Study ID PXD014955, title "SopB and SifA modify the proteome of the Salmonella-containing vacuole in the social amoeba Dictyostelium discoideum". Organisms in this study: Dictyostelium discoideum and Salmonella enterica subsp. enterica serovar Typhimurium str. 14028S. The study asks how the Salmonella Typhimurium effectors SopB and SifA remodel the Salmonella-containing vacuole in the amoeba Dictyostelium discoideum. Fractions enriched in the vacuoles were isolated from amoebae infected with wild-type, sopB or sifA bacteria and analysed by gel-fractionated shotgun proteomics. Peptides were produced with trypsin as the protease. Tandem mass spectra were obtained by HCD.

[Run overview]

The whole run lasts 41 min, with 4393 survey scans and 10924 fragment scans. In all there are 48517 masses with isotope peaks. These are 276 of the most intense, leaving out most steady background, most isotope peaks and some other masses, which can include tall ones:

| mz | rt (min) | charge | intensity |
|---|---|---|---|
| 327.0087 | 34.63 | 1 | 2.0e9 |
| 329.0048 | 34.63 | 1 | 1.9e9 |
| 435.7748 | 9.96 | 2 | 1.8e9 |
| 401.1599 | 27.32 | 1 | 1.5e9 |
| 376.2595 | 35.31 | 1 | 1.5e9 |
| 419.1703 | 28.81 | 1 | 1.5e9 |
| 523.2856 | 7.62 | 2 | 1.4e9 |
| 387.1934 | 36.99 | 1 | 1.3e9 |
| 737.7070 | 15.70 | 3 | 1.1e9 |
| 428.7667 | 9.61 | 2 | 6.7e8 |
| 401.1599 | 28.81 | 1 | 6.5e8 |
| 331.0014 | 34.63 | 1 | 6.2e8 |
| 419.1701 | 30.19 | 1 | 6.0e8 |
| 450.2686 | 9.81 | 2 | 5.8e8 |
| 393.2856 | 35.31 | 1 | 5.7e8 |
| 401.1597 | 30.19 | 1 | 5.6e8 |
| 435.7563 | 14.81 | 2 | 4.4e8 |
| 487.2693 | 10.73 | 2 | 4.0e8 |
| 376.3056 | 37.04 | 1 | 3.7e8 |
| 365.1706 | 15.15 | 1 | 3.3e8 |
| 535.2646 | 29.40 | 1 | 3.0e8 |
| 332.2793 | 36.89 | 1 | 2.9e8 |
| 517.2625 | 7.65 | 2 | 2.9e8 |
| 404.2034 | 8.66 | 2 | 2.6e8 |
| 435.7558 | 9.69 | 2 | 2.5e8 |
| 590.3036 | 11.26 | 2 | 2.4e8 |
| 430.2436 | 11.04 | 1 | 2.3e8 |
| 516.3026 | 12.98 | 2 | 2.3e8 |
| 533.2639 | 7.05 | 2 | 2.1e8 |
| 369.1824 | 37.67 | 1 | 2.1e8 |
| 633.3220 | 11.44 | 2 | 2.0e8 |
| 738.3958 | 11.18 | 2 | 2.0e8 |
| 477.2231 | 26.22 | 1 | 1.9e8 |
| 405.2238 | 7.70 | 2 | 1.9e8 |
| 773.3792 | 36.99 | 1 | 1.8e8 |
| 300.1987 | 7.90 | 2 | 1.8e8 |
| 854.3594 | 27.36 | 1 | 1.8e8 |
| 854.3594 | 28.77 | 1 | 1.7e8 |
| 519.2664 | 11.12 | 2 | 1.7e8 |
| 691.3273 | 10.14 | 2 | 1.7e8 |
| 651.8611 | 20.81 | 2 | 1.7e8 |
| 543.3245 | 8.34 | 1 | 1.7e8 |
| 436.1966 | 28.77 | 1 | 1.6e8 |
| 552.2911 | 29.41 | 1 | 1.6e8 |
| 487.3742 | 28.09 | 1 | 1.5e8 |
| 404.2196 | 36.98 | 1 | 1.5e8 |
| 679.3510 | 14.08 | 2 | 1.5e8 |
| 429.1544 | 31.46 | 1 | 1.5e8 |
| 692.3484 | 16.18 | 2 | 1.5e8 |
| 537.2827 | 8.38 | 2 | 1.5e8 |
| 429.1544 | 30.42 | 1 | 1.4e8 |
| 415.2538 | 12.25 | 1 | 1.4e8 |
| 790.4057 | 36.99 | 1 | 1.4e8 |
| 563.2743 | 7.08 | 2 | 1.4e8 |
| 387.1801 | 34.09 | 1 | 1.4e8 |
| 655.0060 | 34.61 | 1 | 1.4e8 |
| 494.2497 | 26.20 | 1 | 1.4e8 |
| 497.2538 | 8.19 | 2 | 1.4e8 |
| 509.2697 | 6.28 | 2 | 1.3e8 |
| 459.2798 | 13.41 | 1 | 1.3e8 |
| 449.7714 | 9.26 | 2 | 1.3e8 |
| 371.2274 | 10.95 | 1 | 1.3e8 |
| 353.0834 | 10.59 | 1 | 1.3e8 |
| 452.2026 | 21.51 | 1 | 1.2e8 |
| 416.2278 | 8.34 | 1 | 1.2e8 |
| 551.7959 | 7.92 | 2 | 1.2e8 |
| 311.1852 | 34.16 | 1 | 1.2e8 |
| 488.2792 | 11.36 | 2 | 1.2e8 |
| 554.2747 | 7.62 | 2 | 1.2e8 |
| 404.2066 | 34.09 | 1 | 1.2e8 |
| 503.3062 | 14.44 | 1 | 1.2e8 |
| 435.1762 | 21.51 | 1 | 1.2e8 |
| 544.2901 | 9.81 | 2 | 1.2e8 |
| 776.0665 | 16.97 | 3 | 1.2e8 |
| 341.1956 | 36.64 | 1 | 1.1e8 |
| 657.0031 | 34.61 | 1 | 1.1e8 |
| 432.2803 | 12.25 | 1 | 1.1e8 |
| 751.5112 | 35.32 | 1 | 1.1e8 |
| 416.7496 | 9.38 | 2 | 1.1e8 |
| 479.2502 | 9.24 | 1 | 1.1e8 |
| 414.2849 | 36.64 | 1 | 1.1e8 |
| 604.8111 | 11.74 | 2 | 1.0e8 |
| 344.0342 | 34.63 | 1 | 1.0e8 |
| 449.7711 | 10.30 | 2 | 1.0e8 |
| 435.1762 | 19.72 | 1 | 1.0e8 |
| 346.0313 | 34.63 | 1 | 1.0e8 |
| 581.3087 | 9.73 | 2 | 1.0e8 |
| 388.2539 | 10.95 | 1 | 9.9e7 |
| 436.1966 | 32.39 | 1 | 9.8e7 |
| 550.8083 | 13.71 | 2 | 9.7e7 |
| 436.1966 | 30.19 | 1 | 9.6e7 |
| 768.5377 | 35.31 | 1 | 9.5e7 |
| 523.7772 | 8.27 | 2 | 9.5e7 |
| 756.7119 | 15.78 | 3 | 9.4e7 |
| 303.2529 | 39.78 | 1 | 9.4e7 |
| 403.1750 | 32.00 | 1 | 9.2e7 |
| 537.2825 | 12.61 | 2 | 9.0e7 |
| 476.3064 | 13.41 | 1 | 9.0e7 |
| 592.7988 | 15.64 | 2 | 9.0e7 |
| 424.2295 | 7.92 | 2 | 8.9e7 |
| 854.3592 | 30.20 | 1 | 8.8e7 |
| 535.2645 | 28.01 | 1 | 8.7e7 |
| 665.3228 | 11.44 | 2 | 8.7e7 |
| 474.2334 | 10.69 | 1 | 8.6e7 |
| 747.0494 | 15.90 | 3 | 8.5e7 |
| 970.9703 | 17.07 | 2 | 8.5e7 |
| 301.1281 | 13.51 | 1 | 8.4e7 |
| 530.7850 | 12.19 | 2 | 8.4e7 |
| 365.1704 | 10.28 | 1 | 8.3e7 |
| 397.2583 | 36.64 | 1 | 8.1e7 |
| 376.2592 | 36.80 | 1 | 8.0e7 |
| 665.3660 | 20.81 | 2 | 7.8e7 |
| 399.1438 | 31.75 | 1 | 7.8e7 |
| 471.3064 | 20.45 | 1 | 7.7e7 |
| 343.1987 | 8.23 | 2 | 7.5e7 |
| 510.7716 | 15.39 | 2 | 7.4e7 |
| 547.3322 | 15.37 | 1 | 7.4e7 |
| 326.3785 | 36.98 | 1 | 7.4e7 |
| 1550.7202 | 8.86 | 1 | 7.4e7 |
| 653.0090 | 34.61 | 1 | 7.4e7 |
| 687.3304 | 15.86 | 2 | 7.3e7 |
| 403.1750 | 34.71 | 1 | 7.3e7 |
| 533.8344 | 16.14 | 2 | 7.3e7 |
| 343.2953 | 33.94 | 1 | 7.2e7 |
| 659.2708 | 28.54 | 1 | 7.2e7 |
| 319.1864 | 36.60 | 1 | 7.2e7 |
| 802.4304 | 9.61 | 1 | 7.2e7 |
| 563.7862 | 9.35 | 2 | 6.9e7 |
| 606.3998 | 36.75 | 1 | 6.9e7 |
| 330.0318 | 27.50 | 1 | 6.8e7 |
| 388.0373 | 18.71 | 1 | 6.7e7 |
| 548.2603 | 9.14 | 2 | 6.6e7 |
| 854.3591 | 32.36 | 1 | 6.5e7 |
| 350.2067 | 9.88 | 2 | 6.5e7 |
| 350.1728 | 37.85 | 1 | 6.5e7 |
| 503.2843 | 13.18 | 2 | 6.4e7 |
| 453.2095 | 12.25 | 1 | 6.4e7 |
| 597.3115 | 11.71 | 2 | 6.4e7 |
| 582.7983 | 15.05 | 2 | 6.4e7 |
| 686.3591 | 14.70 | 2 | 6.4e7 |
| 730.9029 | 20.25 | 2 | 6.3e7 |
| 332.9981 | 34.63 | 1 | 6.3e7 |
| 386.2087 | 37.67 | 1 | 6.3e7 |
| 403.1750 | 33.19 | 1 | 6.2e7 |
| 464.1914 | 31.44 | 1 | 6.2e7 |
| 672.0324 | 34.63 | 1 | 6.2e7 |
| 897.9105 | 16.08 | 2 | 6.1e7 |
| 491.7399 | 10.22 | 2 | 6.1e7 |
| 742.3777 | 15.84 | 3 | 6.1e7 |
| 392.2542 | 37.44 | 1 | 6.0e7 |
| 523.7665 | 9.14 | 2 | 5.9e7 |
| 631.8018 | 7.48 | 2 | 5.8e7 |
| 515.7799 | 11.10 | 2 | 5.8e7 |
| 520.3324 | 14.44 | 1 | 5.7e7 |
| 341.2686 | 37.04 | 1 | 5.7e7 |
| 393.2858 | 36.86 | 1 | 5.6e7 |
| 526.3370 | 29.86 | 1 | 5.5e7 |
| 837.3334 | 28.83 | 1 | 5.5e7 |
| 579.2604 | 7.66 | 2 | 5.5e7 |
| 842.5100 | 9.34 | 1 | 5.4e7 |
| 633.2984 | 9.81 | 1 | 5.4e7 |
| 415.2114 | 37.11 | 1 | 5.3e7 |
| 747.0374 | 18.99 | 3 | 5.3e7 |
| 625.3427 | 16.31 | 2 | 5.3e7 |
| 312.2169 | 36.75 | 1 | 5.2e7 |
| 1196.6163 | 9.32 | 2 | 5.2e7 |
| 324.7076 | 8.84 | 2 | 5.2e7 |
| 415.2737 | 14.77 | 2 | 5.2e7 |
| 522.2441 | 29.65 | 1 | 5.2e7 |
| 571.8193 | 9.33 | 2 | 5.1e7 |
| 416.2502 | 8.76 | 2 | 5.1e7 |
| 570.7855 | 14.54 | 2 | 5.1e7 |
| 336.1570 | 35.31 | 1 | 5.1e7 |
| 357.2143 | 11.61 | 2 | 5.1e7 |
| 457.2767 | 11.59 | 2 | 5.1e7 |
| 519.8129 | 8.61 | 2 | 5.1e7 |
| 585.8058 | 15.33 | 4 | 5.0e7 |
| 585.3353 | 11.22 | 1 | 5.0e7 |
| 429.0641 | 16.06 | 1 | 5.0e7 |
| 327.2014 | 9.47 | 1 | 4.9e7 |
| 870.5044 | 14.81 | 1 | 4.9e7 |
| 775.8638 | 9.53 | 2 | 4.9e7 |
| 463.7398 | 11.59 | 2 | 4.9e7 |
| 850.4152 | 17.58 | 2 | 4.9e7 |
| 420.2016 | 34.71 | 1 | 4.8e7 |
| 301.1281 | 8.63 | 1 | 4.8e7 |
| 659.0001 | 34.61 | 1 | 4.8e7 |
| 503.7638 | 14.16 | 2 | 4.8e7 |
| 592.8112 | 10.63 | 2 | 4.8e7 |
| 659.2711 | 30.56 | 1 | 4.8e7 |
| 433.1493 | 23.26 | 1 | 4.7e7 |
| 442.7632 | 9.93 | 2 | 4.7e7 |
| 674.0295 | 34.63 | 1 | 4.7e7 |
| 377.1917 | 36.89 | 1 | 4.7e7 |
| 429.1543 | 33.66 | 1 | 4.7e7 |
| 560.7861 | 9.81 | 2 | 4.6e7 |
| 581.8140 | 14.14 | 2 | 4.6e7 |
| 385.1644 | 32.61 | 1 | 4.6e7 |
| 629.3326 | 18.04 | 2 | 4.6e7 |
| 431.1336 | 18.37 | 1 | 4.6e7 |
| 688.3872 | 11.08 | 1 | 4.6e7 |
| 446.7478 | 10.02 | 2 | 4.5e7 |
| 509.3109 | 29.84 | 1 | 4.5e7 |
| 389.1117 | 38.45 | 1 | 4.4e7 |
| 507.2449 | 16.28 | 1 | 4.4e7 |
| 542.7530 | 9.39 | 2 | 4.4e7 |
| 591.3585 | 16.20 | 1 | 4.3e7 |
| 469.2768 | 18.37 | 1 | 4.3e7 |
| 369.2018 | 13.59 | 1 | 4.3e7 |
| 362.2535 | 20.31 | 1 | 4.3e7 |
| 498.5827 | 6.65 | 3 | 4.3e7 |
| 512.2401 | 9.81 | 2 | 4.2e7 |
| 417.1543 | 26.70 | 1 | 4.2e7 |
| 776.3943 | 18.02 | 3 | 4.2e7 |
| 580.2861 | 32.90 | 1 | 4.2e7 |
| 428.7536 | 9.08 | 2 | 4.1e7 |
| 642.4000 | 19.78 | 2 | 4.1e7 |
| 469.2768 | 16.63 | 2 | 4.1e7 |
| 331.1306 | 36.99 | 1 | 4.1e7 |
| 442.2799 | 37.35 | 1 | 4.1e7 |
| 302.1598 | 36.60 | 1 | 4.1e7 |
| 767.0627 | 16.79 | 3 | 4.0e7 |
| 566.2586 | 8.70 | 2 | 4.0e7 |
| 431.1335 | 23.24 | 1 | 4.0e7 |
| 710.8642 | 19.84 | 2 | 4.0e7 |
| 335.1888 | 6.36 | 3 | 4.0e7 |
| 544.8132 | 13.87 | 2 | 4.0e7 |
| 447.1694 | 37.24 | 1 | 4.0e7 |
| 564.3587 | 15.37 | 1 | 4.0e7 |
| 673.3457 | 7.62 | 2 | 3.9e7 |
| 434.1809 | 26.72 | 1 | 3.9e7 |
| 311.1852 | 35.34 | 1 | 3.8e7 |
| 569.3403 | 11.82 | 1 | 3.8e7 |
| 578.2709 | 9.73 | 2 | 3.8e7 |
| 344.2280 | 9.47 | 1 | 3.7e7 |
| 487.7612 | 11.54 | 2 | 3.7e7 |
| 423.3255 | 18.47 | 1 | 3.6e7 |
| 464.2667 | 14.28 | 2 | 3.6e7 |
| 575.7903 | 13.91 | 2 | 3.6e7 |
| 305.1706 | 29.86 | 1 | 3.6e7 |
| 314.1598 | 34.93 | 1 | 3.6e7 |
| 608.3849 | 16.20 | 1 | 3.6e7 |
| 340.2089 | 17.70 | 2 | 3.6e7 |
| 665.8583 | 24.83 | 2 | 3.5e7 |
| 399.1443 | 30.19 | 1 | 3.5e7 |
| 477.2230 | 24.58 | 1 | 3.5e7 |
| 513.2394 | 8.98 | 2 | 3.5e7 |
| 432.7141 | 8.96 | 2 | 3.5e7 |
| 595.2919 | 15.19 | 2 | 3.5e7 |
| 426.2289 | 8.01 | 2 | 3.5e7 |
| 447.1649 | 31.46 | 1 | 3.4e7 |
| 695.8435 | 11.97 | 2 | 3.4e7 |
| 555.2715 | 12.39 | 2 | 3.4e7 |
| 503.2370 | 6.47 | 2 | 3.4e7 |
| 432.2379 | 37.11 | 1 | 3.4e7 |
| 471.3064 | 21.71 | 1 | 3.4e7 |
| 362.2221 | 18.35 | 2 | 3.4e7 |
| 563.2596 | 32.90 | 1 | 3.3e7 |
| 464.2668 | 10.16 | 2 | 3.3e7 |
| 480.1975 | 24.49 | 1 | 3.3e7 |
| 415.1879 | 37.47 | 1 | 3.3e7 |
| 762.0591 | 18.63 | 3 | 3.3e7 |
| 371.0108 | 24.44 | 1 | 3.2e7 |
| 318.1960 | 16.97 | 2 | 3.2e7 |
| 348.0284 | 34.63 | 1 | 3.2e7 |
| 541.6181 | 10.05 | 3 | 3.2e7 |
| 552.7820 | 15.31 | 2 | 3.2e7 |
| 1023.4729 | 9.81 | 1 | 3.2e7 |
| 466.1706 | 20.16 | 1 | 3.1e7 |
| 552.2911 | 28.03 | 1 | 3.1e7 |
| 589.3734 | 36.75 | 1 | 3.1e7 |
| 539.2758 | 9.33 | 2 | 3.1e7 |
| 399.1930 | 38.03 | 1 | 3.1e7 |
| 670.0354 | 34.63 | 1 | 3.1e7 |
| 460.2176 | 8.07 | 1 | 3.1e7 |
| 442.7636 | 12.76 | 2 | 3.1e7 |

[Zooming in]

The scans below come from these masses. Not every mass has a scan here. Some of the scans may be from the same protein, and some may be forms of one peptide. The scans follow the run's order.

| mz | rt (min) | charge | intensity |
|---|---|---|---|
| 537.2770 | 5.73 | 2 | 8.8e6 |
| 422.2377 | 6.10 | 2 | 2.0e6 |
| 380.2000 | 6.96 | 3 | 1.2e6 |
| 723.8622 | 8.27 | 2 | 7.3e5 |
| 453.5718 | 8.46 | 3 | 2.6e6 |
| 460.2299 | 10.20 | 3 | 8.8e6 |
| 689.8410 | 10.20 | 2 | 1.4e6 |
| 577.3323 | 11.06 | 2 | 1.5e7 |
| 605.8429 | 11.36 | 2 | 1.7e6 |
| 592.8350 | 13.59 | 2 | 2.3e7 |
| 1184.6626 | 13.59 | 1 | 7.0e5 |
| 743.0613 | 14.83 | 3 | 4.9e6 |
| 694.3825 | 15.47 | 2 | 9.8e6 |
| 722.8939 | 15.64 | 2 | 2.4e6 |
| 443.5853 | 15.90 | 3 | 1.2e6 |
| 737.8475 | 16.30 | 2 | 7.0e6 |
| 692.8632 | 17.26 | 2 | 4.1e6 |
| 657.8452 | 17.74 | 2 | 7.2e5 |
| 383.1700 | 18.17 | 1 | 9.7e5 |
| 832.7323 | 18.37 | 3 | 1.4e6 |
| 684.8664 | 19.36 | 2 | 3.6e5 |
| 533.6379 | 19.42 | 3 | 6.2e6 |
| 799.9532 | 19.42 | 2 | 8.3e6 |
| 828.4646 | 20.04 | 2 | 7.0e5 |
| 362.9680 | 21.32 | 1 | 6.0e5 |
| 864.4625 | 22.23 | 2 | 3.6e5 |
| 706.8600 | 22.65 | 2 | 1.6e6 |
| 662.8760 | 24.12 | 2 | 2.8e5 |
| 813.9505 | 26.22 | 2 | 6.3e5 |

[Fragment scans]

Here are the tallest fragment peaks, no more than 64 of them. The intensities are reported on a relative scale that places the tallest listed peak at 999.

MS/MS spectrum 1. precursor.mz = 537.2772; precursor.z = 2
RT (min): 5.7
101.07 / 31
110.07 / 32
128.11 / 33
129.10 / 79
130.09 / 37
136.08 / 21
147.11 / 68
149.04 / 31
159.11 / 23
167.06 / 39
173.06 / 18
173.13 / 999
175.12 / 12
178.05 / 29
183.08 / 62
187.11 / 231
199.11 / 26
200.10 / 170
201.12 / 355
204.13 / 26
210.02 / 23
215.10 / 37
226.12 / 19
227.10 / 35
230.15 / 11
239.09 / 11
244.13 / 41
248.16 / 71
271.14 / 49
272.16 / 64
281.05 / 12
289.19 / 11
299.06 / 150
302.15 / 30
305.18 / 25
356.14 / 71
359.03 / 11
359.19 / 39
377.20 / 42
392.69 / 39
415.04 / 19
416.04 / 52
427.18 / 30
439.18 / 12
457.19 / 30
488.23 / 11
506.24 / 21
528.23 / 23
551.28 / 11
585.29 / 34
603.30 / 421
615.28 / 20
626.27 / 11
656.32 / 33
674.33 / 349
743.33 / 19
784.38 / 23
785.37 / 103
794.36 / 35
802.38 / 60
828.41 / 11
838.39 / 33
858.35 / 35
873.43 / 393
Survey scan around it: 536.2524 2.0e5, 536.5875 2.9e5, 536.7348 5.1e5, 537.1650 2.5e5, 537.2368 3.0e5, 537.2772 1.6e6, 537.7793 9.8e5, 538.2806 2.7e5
Suggested sequence: SIAQAPEETK, probability 99%
Source protein: Major vault protein beta (mvpB, P54659)
Annotated peaks:
Q immonium	101.07
y1-H2O	129.10
y1-NH3	130.09
y1	147.11
a2	173.13
internal PE-CO	199.11
internal AQ	200.10
b2	201.12
internal PE	227.10
y2-H2O	230.15
y2	248.16
internal AQA	271.14
b3	272.16
y5++	302.15
internal PEE	356.14
y3-H2O	359.19
y3	377.20
y7-H2O++	392.69
internal APEE	427.18
internal PEET	457.19
y4-H2O	488.23
y4	506.24
b6-NH3	551.28
y5-H2O	585.29
y5	603.30
y6	674.33
y7-H2O	784.38
y7-NH3	785.37
y8	873.43

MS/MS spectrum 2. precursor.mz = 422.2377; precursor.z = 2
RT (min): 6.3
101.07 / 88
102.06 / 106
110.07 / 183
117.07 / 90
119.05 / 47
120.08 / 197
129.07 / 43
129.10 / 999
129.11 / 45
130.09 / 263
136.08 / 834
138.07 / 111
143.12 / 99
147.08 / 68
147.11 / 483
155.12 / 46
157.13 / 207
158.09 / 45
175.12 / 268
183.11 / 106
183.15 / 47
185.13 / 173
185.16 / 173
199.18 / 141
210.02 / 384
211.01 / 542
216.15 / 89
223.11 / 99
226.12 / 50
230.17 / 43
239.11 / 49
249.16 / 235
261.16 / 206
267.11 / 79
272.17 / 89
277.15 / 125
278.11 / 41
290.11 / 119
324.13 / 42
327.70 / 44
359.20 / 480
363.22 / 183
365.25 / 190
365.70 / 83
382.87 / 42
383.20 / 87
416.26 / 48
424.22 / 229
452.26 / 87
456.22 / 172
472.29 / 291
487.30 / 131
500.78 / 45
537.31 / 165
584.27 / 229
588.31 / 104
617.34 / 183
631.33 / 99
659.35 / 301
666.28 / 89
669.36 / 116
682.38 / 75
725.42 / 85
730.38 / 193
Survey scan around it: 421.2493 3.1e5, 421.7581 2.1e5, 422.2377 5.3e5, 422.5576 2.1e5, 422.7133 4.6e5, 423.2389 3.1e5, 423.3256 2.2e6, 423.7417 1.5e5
Suggested sequence: LAAGDQLR, probability 65%
Source protein: Probable UDP-glucose:glycoprotein glucosyltransferase A (ggtA, Q8T191), if the peptide is right
Annotated peaks:
Q immonium	101.07
R immonium	129.11
a2	157.13
y1-NH3	158.09
y1	175.12
b2	185.13
y7++	365.70
y3	416.26
y5	588.31
y6	659.35
b7	669.36
y7	730.38

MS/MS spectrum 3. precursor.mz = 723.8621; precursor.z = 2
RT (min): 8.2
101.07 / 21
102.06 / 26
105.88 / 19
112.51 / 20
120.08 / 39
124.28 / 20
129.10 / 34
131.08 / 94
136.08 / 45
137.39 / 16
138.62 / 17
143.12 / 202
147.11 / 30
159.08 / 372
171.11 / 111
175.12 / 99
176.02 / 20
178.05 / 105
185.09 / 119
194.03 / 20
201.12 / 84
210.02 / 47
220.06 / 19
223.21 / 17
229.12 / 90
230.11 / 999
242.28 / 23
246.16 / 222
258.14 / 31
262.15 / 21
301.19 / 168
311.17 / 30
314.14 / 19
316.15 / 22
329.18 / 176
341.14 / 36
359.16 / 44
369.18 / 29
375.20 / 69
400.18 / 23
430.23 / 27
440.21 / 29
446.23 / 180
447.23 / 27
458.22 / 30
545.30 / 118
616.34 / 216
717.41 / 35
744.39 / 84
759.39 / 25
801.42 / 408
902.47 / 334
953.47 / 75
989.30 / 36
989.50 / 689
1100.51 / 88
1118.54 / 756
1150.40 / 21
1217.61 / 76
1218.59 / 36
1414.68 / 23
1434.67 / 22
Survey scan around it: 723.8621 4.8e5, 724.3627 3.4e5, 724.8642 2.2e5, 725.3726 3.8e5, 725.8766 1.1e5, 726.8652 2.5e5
Suggested sequence: SAAVESTGQAVAEAR, probability 99%
Source protein: Major vault protein beta (mvpB, P54659)
Annotated peaks:
Q immonium	101.07
E immonium	102.06
a2	131.08
internal AV-CO	143.12
b2	159.08
internal AV	171.11
y1	175.12
internal VE-CO	201.12
internal VE	229.12
b3	230.11
y2	246.16
a4	301.19
b4-H2O	311.17
internal VES	316.15
b4	329.18
y3	375.20
a5	430.23
b5-H2O	440.21
y4	446.23
b5	458.22
y5	545.30
y6	616.34
y7	744.39
y8	801.42
y9	902.47
y10	989.50
y11	1118.54
y12	1217.61

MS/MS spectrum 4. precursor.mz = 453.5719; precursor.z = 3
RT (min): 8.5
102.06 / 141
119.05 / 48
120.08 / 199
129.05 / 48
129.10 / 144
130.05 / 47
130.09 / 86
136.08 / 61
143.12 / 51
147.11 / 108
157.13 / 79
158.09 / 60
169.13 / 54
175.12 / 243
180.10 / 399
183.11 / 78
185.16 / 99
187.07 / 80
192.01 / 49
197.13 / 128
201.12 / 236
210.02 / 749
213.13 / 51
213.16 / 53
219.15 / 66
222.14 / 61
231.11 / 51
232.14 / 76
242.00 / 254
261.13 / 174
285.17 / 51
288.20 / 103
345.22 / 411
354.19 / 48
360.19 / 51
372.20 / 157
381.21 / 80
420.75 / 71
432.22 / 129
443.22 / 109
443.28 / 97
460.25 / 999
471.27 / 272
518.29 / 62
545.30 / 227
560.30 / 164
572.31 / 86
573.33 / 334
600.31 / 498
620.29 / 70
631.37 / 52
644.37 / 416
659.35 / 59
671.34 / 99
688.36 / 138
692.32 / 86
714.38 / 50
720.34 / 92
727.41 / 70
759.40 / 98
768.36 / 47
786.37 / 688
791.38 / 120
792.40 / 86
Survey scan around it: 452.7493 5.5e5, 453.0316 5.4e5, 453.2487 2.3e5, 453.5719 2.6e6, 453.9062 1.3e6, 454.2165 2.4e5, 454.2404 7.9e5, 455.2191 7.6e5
Suggested sequence: unidentified

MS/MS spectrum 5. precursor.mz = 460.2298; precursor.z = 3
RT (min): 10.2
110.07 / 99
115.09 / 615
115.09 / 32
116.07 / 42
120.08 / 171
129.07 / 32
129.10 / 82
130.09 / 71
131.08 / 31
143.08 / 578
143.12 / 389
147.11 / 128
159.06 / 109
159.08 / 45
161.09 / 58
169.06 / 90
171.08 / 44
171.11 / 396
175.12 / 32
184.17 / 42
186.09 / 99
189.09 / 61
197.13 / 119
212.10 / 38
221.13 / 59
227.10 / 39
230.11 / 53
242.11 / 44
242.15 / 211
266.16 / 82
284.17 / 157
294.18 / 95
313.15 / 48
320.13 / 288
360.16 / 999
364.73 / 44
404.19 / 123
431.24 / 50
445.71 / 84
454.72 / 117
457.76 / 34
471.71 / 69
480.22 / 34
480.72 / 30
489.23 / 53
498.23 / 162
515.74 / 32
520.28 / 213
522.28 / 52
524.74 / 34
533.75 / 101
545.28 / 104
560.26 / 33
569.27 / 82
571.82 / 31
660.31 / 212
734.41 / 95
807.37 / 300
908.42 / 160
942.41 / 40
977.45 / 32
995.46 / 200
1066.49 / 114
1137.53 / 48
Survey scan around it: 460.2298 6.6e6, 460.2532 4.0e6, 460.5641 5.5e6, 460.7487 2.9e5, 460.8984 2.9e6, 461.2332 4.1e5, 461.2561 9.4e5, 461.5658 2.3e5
Suggested sequence: AAVAASTFDNFHK, probability 99%
Source protein: Major vault protein beta (mvpB, P54659)
Annotated peaks:
H immonium	110.07
a2	115.09
F immonium	120.08
y1-H2O	129.10
y1-NH3	130.09
internal AS-CO	131.08
b2	143.08
internal AV-CO	143.12
y1	147.11
internal AS	159.08
internal ST-CO	161.09
internal ST-H2O	171.08
internal AV	171.11
internal ST	189.09
internal AAS-H2O	212.10
internal AAS	230.11
b3	242.15
y2-H2O	266.16
y2	284.17
y6++	404.19
y3	431.24
y7-H2O++	445.71
y7++	454.72
y8-H2O++	489.23
y8++	498.23
y9-H2O++	524.74
y9++	533.75
y4	545.28
y10-H2O++	560.26
y10++	569.27
y5	660.31
y6	807.37
y7	908.42
y8-H2O	977.45
y8	995.46
y9	1066.49
y10	1137.53

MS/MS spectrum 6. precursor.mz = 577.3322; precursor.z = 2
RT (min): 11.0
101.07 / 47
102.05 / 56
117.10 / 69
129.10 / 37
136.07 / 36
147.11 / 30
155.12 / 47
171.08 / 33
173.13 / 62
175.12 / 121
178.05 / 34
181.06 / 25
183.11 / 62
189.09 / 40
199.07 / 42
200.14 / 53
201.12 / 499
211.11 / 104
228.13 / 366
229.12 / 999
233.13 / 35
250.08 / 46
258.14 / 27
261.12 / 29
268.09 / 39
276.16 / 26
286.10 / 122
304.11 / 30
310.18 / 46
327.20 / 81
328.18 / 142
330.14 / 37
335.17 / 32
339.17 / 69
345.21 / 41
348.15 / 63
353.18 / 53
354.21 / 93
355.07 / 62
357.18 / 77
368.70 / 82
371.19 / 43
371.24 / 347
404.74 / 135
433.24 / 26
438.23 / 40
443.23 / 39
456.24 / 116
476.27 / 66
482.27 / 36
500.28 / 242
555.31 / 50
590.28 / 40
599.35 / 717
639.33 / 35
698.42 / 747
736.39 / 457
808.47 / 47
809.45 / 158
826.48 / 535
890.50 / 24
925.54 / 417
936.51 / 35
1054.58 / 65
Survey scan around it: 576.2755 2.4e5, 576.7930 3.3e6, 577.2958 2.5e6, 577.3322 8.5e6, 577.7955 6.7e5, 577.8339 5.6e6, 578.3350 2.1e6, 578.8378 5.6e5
Suggested sequence: VEVQVVEPVR, probability 99%
Source protein: Major vault protein beta (mvpB, P54659)
Annotated peaks:
Q immonium	101.07
E immonium	102.05
y1	175.12
internal VQ-CO	200.14
a2	201.12
b2-H2O	211.11
internal VQ	228.13
b2	229.12
b3-H2O	310.18
internal VQV	327.20
b3	328.18
internal EVQ-H2O	339.17
y3-NH3	354.21
internal EVQ	357.18
y3	371.24
y7-H2O++	404.74
b4-H2O	438.23
b4	456.24
y4-H2O	482.27
y4	500.28
b5	555.31
y5	599.35
y6	698.42
y7-H2O	808.47
y7-NH3	809.45
y7	826.48
y8	925.54
y9	1054.58

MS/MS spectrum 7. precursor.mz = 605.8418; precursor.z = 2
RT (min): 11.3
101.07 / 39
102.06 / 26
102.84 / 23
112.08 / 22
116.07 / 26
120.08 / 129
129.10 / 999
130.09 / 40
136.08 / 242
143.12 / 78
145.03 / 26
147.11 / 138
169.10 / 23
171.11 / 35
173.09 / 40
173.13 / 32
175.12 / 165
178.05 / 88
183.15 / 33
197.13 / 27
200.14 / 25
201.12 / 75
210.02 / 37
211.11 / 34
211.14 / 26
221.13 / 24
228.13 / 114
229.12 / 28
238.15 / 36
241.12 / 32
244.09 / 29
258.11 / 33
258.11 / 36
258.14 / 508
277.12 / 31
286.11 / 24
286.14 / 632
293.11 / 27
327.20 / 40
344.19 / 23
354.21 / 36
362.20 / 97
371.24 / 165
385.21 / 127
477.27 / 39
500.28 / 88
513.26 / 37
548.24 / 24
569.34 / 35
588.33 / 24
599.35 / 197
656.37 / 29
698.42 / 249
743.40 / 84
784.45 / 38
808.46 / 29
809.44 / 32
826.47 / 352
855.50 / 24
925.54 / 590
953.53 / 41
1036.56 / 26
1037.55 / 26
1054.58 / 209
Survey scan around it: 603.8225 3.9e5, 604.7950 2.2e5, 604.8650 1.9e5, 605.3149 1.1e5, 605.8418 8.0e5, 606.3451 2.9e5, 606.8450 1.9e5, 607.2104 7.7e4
Compared with scan 6, the neutral mass is about 57.02 Da heavier. The peaks in common include that scan's y1, y3, y4, y5, y6, y7, y8 and y9. Moved by the same mass: that scan's b2 to 286.14, b3 to 385.21, b4 to 513.26.
Suggested sequence: (cam)-VEVQVVEPVR, probability 85%
Source protein: Major vault protein beta (mvpB, P54659)
Annotated peaks:
Q immonium	101.07
E immonium	102.06
a1	129.10
y1	175.12
internal PV	197.13
internal VQ-CO	200.14
internal EV-CO	201.12
internal EV-H2O	211.11
internal VQ	228.13
internal EV	229.12
a2	258.14
b2	286.14
internal VQV	327.20
y3-NH3	354.21
y3	371.24
b3	385.21
y4	500.28
b4	513.26
y5	599.35
y6	698.42
y7-H2O	808.46
y7-NH3	809.44
y7	826.47
y8	925.54
b9	1036.56
y9-NH3	1037.55
y9	1054.58

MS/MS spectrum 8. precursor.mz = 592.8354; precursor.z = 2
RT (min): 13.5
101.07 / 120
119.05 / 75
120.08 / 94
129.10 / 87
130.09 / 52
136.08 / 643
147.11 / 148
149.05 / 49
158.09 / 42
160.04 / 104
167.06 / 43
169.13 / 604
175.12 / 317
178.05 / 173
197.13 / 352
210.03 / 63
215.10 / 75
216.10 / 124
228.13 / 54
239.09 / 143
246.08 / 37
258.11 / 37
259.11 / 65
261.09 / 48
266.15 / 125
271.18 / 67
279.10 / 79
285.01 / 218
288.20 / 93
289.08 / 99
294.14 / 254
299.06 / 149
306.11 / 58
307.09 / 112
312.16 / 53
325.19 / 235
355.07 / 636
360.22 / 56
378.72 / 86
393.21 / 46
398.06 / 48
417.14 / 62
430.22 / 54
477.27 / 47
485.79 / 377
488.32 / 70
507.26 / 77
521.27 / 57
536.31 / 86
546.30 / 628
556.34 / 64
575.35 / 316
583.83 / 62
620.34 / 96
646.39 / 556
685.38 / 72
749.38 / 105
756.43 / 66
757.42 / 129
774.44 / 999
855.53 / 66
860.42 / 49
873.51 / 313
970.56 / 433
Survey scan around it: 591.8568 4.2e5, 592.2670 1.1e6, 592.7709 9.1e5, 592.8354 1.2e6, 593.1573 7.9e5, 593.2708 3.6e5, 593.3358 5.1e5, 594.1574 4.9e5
Suggested sequence: (ac)-ATPVQASTVIR, probability 99%
Source protein: Major vault protein beta (mvpB, P54659)
Annotated peaks:
Q immonium	101.07
y1-NH3	158.09
internal PV-CO	169.13
y1	175.12
internal PV	197.13
b2	215.10
internal VQ	228.13
y2-NH3	271.18
y2	288.20
b3-H2O	294.14
b3	312.16
internal PVQ	325.19
y7-H2O++	378.72
b4-H2O	393.21
y9-NH3++	477.27
y9++	485.79
y4	488.32
b5-H2O	521.27
y10++	536.31
y5	575.35
precursor-H2O++	583.83
y6	646.39
y7-H2O	756.43
y7-NH3	757.42
y7	774.44
y8	873.51
y9	970.56

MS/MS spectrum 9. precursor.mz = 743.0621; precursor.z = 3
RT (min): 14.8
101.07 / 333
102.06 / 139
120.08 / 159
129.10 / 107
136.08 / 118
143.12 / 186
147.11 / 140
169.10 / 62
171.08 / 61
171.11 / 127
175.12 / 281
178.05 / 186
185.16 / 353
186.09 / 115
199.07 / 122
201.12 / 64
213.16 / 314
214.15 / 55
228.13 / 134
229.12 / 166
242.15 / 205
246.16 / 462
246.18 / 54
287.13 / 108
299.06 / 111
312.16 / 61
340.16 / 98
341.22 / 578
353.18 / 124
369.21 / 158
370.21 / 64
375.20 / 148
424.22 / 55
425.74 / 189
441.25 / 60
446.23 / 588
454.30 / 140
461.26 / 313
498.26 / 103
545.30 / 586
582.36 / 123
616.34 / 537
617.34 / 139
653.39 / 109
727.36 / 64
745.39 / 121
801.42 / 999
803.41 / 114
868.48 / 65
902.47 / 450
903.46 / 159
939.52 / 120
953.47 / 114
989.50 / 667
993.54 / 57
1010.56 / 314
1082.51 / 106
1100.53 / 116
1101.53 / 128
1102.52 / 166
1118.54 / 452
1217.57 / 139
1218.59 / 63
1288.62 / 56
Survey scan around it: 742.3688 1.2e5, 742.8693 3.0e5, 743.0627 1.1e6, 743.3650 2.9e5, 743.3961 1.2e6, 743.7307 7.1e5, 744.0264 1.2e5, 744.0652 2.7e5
Relative to scan 3, this peptide measures about 780.45 Da heavier. The peaks in common include scan 3's y3, y4, y5, y6, y8, y9, y10 and y11. Shifted by that mass: scan 3's b3 to 1010.56 (b10 here).
Suggested sequence: LVQLQAQSAAVESTGQAVAEAR, probability 99%
Source protein: Major vault protein beta (mvpB, P54659)
Annotated peaks:
Q immonium	101.07
E immonium	102.06
internal AV-CO	143.12
internal AV	171.11
y1	175.12
a2	185.16
internal GQ	186.09
internal VE-CO	201.12
b2	213.16
internal QL-CO	214.15
internal VQ	228.13
internal VE	229.12
internal QL	242.15
y2	246.16
internal AQS	287.13
b3	341.22
internal QLQ	370.21
y3	375.20
internal QLQA	441.25
y4	446.23
b4	454.30
y5	545.30
b5	582.36
y6	616.34
b6	653.39
y8	801.42
b8	868.48
y9	902.47
y10	989.50
b10-NH3	993.54
b10	1010.56
y11-H2O	1100.53
y11-H2O isotope	1101.53
y11-H2O 2nd isotope	1102.52
y11	1118.54

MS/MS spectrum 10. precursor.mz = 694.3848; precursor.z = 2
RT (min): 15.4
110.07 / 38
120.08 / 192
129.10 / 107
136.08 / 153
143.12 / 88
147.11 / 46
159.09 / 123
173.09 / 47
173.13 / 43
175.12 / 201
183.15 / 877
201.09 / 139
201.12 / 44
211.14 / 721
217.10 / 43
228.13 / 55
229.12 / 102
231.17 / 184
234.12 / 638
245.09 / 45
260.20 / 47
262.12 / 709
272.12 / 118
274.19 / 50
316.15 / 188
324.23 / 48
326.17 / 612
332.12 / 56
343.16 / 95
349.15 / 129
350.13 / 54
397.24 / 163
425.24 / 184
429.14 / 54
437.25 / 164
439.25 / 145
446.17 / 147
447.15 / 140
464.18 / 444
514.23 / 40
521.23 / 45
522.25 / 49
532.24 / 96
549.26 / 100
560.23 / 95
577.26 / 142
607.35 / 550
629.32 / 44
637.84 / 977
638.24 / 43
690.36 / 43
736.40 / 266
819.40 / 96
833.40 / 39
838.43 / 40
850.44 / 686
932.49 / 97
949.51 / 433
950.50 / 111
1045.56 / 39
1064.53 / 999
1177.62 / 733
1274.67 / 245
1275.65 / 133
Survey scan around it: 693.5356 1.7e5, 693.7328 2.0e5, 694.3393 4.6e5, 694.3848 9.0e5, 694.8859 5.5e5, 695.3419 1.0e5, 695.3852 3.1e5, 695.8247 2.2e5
Suggested sequence: IPLDVNEGIYVR, probability 99%
Source protein: Major vault protein beta (mvpB, P54659)
Annotated peaks:
Y immonium	136.08
y1	175.12
a2	183.15
internal LD-CO	201.12
b2	211.14
internal LD	229.12
y2	274.19
b3	324.23
internal PLD	326.17
internal VNE	343.16
internal PLDV	425.24
y3	437.25
b4	439.25
y5	607.35
y11-NH3++	629.32
y11++	637.84
y6	736.40
y7-NH3	833.40
b8	838.43
y7	850.44
y8-NH3	932.49
y8	949.51
y9	1064.53
y10	1177.62
y11	1274.67

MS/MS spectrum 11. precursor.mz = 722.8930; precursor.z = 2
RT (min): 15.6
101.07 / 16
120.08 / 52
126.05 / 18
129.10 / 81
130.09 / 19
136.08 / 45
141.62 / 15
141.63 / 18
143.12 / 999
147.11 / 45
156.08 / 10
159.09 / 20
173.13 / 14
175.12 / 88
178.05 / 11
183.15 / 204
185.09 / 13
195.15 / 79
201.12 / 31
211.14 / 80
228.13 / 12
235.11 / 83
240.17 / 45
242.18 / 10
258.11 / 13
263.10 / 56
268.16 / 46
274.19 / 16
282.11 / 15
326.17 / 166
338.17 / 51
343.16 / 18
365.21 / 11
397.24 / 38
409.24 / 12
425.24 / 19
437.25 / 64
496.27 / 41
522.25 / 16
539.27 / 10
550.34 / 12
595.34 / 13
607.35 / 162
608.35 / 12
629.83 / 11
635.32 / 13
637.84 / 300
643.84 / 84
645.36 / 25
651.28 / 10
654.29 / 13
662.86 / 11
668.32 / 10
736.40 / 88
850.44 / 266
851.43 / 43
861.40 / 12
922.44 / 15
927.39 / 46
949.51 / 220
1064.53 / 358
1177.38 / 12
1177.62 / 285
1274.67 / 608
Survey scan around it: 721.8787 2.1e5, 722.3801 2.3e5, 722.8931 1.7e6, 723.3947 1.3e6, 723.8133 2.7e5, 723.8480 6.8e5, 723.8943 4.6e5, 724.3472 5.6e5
Against scan 10, the neutral mass is about 57.02 Da heavier. Recurring here: that scan's y5, y6, y7, y8, y9, y10, y11 and y11++. Moved by the same mass: scan 10's b2 to 268.16, b4 to 496.27.
Suggested sequence: (cam)-IPLDVNEGIYVR, probability 90%
Source protein: Major vault protein beta (mvpB, P54659)
Annotated peaks:
Y immonium	136.08
a1	143.12
y1	175.12
internal PL-CO	183.15
internal PL	211.14
a2	240.17
b2	268.16
y2	274.19
internal PLD	326.17
internal VNE	343.16
internal PLDV	425.24
y3	437.25
b4	496.27
y4	550.34
b5	595.34
y5	607.35
y11++	637.84
internal PLDVNE	668.32
y6	736.40
y7	850.44
y8	949.51
y9	1064.53
y10	1177.62
y11	1274.67

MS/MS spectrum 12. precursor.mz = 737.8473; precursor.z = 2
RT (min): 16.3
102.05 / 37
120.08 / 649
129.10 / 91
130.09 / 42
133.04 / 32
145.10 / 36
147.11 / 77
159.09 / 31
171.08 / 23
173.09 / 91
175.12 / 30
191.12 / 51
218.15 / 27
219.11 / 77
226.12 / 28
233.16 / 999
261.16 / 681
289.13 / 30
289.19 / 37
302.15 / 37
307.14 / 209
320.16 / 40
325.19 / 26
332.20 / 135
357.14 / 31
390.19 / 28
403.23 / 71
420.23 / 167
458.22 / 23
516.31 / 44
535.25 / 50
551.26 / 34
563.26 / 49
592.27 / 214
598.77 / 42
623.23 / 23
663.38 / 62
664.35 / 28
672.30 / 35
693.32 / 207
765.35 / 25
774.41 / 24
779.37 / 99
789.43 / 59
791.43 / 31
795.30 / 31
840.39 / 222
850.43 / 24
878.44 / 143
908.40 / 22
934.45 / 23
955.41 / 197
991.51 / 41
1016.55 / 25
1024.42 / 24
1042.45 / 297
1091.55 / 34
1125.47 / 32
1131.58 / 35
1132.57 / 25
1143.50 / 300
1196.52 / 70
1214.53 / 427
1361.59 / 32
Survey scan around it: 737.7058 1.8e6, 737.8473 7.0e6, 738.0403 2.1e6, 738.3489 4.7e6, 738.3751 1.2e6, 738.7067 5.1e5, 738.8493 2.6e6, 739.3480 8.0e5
Suggested sequence: LFATSDFTGDLC(cam)K, probability 99%
Source protein: Major vault protein beta (mvpB, P54659)
Annotated peaks:
F immonium	120.08
y1-H2O	129.10
y1-NH3	130.09
C(cam) immonium	133.04
internal AT-CO	145.10
y1	147.11
internal AT	173.09
internal FA-CO	191.12
internal FA	219.11
a2	233.16
b2	261.16
y2-H2O	289.13
internal FAT-H2O	302.15
y2	307.14
internal FAT	320.16
b3	332.20
y3	420.23
y4	535.25
y5	592.27
y11-H2O++	598.77
y12-H2O++	672.30
y6	693.32
y7	840.39
y8	955.41
y9	1042.45
y10	1143.50
y11-H2O	1196.52
y11	1214.53
y12	1361.59
Likely also present: LGEHNIDVLEGNEQFINAAK (3+, m/z 737.71): y2 218.15, y3 289.19, y4 403.23, y5 516.31, b5 551.26, y6 663.38, b7 779.37, b8 878.44, y10 1091.55

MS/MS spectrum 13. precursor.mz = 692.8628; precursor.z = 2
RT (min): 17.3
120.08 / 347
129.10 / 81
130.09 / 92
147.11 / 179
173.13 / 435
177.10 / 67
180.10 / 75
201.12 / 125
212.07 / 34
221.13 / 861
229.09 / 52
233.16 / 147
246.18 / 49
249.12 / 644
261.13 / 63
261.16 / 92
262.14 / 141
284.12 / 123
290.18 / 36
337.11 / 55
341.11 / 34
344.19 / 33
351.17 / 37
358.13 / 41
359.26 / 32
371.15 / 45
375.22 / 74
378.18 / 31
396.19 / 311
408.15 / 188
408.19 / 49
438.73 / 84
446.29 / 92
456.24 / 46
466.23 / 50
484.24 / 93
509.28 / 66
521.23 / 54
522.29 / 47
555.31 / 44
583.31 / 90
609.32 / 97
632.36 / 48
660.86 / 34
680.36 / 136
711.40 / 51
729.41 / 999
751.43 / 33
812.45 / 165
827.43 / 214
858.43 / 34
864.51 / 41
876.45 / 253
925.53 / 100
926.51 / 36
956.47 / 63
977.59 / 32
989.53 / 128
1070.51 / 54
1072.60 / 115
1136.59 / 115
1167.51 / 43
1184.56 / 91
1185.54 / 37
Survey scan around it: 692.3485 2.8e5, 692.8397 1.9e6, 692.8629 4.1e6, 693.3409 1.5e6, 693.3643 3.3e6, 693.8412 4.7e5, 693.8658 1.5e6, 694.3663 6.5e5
Suggested sequence: TFFLM(ox)PGESLVK, probability 99%
Source protein: Major vault protein beta (mvpB, P54659)
Annotated peaks:
F immonium	120.08
y1-H2O	129.10
y1-NH3	130.09
y1	147.11
internal SL-CO	173.13
internal SL	201.12
a2	221.13
internal FL-CO	233.16
y2	246.18
b2	249.12
internal LM(ox)	261.13
internal FL	261.16
internal PGE	284.12
y3	359.26
internal PGES	371.15
b3-H2O	378.18
b3	396.19
internal FLM(ox)	408.19
y8++	438.73
y4	446.29
internal PGESL	484.24
y6	632.36
precursor-CH4SO++	660.86
y7-H2O	711.40
y7	729.41
y8-CH4SO	812.45
y8-H2O	858.43
y8	876.45
y9-CH4SO	925.53
y9	989.53
y10-CH4SO	1072.60
y10	1136.59

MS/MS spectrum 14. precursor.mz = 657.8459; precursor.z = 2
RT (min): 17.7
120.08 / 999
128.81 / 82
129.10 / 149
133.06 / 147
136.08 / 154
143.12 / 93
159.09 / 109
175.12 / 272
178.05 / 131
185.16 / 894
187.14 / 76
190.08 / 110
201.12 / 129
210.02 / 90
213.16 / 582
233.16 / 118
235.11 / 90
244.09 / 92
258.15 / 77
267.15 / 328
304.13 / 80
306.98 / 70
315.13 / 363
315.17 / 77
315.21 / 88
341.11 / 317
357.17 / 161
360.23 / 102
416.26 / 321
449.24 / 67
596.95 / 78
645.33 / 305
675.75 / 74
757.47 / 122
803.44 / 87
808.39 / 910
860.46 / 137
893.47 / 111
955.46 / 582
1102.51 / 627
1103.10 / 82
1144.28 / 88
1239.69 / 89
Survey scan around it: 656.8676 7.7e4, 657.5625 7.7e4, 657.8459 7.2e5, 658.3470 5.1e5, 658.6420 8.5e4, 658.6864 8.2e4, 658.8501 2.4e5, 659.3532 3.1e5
Suggested sequence: VLFFYNDGLAR, probability 98%
Source protein: Uncharacterized protein (DDB_G0271900, Q86I83)
Annotated peaks:
F immonium	120.08
Y immonium	136.08
y1	175.12
a2	185.16
b2	213.16
internal DGLA	357.17
b3	360.23
y4	416.26
y6	645.33
y7	808.39
y8	955.46

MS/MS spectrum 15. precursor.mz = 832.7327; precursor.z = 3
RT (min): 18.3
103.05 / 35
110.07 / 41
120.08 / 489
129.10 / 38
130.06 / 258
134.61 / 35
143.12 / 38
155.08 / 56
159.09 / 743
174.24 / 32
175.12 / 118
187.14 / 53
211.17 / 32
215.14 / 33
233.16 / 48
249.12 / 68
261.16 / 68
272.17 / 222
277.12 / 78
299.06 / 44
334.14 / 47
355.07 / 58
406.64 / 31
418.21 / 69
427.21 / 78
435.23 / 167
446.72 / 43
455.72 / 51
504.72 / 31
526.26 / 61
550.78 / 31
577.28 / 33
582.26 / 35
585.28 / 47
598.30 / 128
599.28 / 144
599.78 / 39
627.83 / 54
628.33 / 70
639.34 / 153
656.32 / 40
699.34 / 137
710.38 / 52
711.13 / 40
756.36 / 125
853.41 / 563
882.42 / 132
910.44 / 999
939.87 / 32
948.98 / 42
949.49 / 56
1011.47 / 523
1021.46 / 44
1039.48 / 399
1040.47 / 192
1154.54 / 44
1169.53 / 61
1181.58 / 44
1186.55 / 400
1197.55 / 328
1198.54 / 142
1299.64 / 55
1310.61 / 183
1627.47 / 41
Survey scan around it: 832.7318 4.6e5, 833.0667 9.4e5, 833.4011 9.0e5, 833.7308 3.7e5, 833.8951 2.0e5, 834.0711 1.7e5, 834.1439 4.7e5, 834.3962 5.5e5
Suggested sequence: TTVSHIAGDEWLFEGPGTYYPR, probability 99%
Source protein: Major vault protein beta (mvpB, P54659)
Annotated peaks:
H immonium	110.07
F immonium	120.08
internal GP	155.08
W immonium	159.09
y1	175.12
internal LF-CO	233.16
internal FE-CO	249.12
internal LF	261.16
y2	272.17
internal FE	277.12
internal FEG	334.14
y3-NH3	418.21
y7++	427.21
y3	435.23
y8-H2O++	446.72
y8++	455.72
b5	526.26
internal PGTYY	582.26
y4	598.30
b11++	599.28
b6	639.34
y5	699.34
b7	710.38
y6	756.36
y7	853.41
b9	882.42
y8	910.44
b10	1011.47
y9-H2O	1021.46
y9	1039.48
y10-NH3	1169.53
y10	1186.55
b11	1197.55
y11	1299.64

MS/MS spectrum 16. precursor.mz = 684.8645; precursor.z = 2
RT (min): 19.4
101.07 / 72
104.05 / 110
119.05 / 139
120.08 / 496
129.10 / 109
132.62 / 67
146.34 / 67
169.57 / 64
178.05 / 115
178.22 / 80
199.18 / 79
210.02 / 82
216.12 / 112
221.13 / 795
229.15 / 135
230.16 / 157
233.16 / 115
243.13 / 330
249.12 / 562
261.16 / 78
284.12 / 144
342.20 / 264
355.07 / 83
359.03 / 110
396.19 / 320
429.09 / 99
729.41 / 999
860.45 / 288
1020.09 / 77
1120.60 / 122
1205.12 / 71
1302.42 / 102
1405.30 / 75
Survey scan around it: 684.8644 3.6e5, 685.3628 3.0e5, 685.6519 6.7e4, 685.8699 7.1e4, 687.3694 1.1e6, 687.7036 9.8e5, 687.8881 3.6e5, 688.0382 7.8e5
Relative to scan 13, the neutral mass is about 16.00 Da lighter. Recurring here: that scan's b2, b3 and y7. Shifted by that mass: scan 13's y8 to 860.45, y10 to 1120.60.
Suggested sequence: TFFLMPGESLVK, probability 90%
Source protein: Major vault protein beta (mvpB, P54659)
Annotated peaks:
M immonium	104.05
F immonium	120.08
y1-H2O	129.10
a2	221.13
y2-NH3	229.15
internal FL-CO	233.16
b2	249.12
internal FL	261.16
internal PGE	284.12
b3	396.19
y7	729.41
y8	860.45
y10	1120.60

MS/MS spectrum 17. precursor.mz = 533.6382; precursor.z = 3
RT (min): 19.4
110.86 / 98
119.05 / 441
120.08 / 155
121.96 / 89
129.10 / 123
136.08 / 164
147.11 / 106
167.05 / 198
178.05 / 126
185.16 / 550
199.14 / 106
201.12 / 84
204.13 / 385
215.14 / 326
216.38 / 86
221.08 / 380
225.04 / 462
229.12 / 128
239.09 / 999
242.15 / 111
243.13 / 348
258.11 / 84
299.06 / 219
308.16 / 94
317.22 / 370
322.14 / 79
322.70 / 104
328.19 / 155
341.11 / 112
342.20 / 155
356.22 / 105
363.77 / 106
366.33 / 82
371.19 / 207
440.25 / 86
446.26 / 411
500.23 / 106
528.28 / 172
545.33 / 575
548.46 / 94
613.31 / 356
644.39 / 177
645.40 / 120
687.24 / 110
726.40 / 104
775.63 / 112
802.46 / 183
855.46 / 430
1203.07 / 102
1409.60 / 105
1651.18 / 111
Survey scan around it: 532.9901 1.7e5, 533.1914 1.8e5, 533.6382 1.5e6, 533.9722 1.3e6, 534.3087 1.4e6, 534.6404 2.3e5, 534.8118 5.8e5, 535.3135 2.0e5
Suggested sequence: IEQLELASAVVELGK, probability 99%
Source protein: ATP synthase subunit 9, mitochondrial (atp9, Q37315)
Annotated peaks:
y1-H2O	129.10
y1	147.11
y2	204.13
a2	215.14
b2	243.13
y3	317.22
y6++	322.70
internal VVE	328.19
internal VEL	342.20
internal LEL	356.22
b3	371.19
y4	446.26
internal EQLE	500.23
y5	545.33
b5	613.31
y6	644.39
b6	726.40
y8	802.46

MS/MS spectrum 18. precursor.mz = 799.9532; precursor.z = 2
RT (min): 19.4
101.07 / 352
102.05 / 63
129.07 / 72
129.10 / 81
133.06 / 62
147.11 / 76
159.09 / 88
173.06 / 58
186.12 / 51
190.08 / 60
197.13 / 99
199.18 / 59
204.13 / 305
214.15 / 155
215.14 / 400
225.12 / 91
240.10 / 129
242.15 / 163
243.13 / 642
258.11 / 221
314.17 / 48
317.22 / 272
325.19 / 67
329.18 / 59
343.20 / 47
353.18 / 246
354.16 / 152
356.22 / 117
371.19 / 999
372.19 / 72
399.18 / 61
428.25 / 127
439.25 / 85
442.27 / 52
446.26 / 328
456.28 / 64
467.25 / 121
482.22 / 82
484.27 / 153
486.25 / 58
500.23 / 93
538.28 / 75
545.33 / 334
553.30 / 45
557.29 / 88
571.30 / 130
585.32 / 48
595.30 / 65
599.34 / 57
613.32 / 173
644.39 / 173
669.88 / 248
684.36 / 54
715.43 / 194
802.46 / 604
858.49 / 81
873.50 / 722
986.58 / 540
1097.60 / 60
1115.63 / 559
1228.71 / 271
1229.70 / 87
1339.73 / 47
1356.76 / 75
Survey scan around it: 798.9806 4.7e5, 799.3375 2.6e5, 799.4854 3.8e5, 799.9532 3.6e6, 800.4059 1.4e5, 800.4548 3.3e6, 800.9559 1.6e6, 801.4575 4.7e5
The same neutral mass as scan 17, at another charge and at about the same time. The peaks in common include scan 17's b5, y1, y2, y3, y4, y5, y6 and y8.
Suggested sequence: IEQLELASAVVELGK, probability 99%
Source protein: ATP synthase subunit 9, mitochondrial (atp9, Q37315)
Annotated peaks:
Q immonium	101.07
E immonium	102.05
y1-H2O	129.10
y1	147.11
y2-H2O	186.12
y2	204.13
internal QL-CO	214.15
a2	215.14
b2-H2O	225.12
internal EQ-H2O	240.10
internal QL	242.15
b2	243.13
internal EQ	258.11
internal ELA	314.17
y3	317.22
internal ASAV	329.18
a3	343.20
b3-H2O	353.18
b3-NH3	354.16
internal LEL	356.22
b3	371.19
y4-H2O	428.25
y4	446.26
a4	456.28
b4-NH3	467.25
b4	484.27
y5	545.33
a5	585.32
b5-H2O	595.30
b5	613.32
y6	644.39
y13-H2O++	669.88
y7	715.43
y8	802.46
y9	873.50
y10	986.58
y11	1115.63
y12	1228.71
y13-NH3	1339.73
y13	1356.76

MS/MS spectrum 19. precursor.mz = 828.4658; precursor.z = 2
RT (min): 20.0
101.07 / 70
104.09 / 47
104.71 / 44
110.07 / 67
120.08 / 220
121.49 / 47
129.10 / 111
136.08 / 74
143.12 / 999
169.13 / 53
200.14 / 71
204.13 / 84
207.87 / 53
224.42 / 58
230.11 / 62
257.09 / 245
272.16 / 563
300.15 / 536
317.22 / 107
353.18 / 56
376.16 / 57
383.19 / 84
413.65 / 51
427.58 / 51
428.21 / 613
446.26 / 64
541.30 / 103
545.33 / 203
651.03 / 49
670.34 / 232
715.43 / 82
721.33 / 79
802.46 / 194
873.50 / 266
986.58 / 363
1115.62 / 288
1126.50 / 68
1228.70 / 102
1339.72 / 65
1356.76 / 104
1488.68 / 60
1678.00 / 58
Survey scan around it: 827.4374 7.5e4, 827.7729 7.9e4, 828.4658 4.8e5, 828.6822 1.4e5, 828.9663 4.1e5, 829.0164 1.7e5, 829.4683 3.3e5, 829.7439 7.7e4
Suggested sequence: (cam)-IEQLELASAVVELGK, probability 50%; alternatively IE(cam)QLELASAVVELGK, probability 25%
The fragments leave the site open.
Source protein: ATP synthase subunit 9, mitochondrial (atp9, Q37315), if the peptide is right
Annotated peaks (first sequence):
Q immonium	101.07
y1-H2O	129.10
a1	143.12
y2	204.13
internal ASA	230.11
a2	272.16
b2	300.15
y3	317.22
b3	428.21
y4	446.26
b4	541.30
y5	545.33
b5	670.34
y7	715.43
y8	802.46
y9	873.50
y10	986.58
y11	1115.62
y12	1228.70
y13	1356.76

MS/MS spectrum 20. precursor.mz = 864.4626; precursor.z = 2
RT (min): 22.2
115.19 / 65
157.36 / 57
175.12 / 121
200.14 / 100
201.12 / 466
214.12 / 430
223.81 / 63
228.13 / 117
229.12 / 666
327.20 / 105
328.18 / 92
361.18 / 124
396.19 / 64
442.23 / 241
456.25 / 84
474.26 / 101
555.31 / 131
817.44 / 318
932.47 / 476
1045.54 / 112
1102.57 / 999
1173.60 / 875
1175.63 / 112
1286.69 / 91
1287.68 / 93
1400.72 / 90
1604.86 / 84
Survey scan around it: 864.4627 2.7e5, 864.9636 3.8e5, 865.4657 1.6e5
Suggested sequence: DIVNLAGLDLTEIGER, probability 99%
Source protein: ABC transporter C family member 6 (abcC6, Q8T6H3) (or a close relative)
Annotated peaks:
y1	175.12
internal NL-CO	200.14
a2	201.12
internal VN	214.12
internal NL	228.13
b2	229.12
internal IVN	327.20
b3	328.18
y3	361.18
b4	442.23
y4	474.26
b5	555.31
y7	817.44
y8	932.47
y9	1045.54
y10	1102.57
y11	1173.60
y12	1286.69
y12 isotope	1287.68
y13	1400.72

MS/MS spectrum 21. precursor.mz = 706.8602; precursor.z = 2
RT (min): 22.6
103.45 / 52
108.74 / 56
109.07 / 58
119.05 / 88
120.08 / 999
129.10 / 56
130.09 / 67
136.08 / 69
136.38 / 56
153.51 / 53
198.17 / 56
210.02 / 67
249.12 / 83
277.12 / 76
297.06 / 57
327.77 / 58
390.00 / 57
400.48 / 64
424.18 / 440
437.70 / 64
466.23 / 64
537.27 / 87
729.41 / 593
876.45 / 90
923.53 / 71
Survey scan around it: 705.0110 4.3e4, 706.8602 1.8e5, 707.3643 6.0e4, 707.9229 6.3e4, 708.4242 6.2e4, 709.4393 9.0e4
Suggested sequence: (fo)-TFFLM(ox)PGESLVK, probability 40%
Source protein: Major vault protein beta (mvpB, P54659), if the peptide is right
Annotated peaks:
F immonium	120.08
y1-H2O	129.10
y1-NH3	130.09
a2	249.12
b2	277.12
b3	424.18
b4	537.27
y7	729.41
y8	876.45

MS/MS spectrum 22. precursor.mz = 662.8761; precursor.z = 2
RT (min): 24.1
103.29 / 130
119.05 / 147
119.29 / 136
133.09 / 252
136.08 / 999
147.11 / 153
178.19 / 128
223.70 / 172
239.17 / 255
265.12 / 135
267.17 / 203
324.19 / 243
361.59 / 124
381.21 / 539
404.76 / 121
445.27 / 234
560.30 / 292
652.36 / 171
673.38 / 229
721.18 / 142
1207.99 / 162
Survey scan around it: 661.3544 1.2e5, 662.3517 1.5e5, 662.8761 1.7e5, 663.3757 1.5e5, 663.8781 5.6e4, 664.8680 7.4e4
Suggested sequence: (pyro)-QILSNLIDNAIK, probability 90%
Source protein: Hybrid signal transduction histidine kinase I (dhkI-1, Q86AT9)
Annotated peaks:
y1	147.11
y4	445.27
y5	560.30
b6	652.36
y6	673.38

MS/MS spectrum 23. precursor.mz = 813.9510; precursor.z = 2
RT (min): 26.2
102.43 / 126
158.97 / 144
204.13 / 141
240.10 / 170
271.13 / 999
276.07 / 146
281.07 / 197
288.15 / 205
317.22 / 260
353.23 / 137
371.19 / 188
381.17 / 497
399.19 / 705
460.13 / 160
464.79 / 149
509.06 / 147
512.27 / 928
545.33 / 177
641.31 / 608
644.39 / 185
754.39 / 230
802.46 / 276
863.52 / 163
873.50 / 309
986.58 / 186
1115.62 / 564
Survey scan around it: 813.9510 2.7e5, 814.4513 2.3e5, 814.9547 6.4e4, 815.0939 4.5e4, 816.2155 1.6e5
Compared with scan 17, this peptide measures about 27.99 Da heavier. The peaks in common include scan 17's y2, y3, y5, y6 and y8. Moved by the same mass: that scan's b2 to 271.13, b3 to 399.19, b5 to 641.31, b6 to 754.39.
Suggested sequence: (fo)-IEQLELASAVVELGK, probability 90%
Source protein: ATP synthase subunit 9, mitochondrial (atp9, Q37315)
Annotated peaks:
y2	204.13
b2	271.13
y3	317.22
a3	371.19
b3-H2O	381.17
b3	399.19
b4	512.27
y5	545.33
b5	641.31
y6	644.39
b6	754.39
y8	802.46
y9	873.50
y10	986.58
y11	1115.62

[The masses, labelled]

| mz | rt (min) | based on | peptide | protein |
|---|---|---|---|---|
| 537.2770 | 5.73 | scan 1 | SIAQAPEETK | mvpB |
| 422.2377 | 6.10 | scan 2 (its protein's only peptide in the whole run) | LAAGDQLR (uncertain) | ggtA, if the peptide is right (rests on one peptide) |
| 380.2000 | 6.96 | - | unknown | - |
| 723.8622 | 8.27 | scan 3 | SAAVESTGQAVAEAR | mvpB |
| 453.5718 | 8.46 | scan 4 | unknown | - |
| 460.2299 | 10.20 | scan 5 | AAVAASTFDNFHK | mvpB |
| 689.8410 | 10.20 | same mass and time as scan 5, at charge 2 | AAVAASTFDNFHK | mvpB |
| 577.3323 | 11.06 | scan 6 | VEVQVVEPVR | mvpB |
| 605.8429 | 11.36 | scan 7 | (cam)-VEVQVVEPVR | mvpB |
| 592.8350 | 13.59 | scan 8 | (ac)-ATPVQASTVIR | mvpB |
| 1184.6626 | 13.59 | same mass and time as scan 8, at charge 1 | (ac)-ATPVQASTVIR | mvpB |
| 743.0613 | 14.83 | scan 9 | LVQLQAQSAAVESTGQAVAEAR | mvpB |
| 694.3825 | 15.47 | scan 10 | IPLDVNEGIYVR | mvpB |
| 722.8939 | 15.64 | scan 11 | (cam)-IPLDVNEGIYVR | mvpB |
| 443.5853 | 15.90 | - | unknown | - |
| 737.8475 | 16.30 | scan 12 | LFATSDFTGDLC(cam)K | mvpB |
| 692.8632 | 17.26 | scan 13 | TFFLM(ox)PGESLVK | mvpB |
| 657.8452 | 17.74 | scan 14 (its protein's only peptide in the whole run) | VLFFYNDGLAR | Uncharacterized protein (Q86I83) (rests on one peptide) |
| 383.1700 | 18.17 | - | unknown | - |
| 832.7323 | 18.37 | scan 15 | TTVSHIAGDEWLFEGPGTYYPR | mvpB |
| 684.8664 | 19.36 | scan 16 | TFFLMPGESLVK | mvpB |
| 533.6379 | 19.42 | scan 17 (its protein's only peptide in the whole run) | IEQLELASAVVELGK | atp9 (rests on one peptide) |
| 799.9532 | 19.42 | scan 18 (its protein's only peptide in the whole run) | IEQLELASAVVELGK | atp9 (rests on one peptide) |
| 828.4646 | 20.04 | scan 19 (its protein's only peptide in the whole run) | (cam)-IEQLELASAVVELGK (only a guess) | atp9, if the peptide is right (rests on one peptide) |
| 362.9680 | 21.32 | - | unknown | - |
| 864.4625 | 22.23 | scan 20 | DIVNLAGLDLTEIGER | abcC6 (or a close relative) |
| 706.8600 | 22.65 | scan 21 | (fo)-TFFLM(ox)PGESLVK (only a guess) | mvpB, if the peptide is right |
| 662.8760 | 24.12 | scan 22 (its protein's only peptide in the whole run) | (pyro)-QILSNLIDNAIK | dhkI-1 (rests on one peptide) |
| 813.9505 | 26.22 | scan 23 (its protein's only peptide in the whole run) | (fo)-IEQLELASAVVELGK | atp9 (rests on one peptide) |

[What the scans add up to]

- Scans 1, 3, 5, 6, 7, 8, 9, 10, 11, 12, 13, 15 and 16: 10 peptides of Major vault protein beta (mvpB, P54659). These scans cover residues 2-12, 141-172, 316-327, 389-400, 558-570, 578-590, 692-713 and 795-804 of its 846 residues. Scan 21 may belong here too.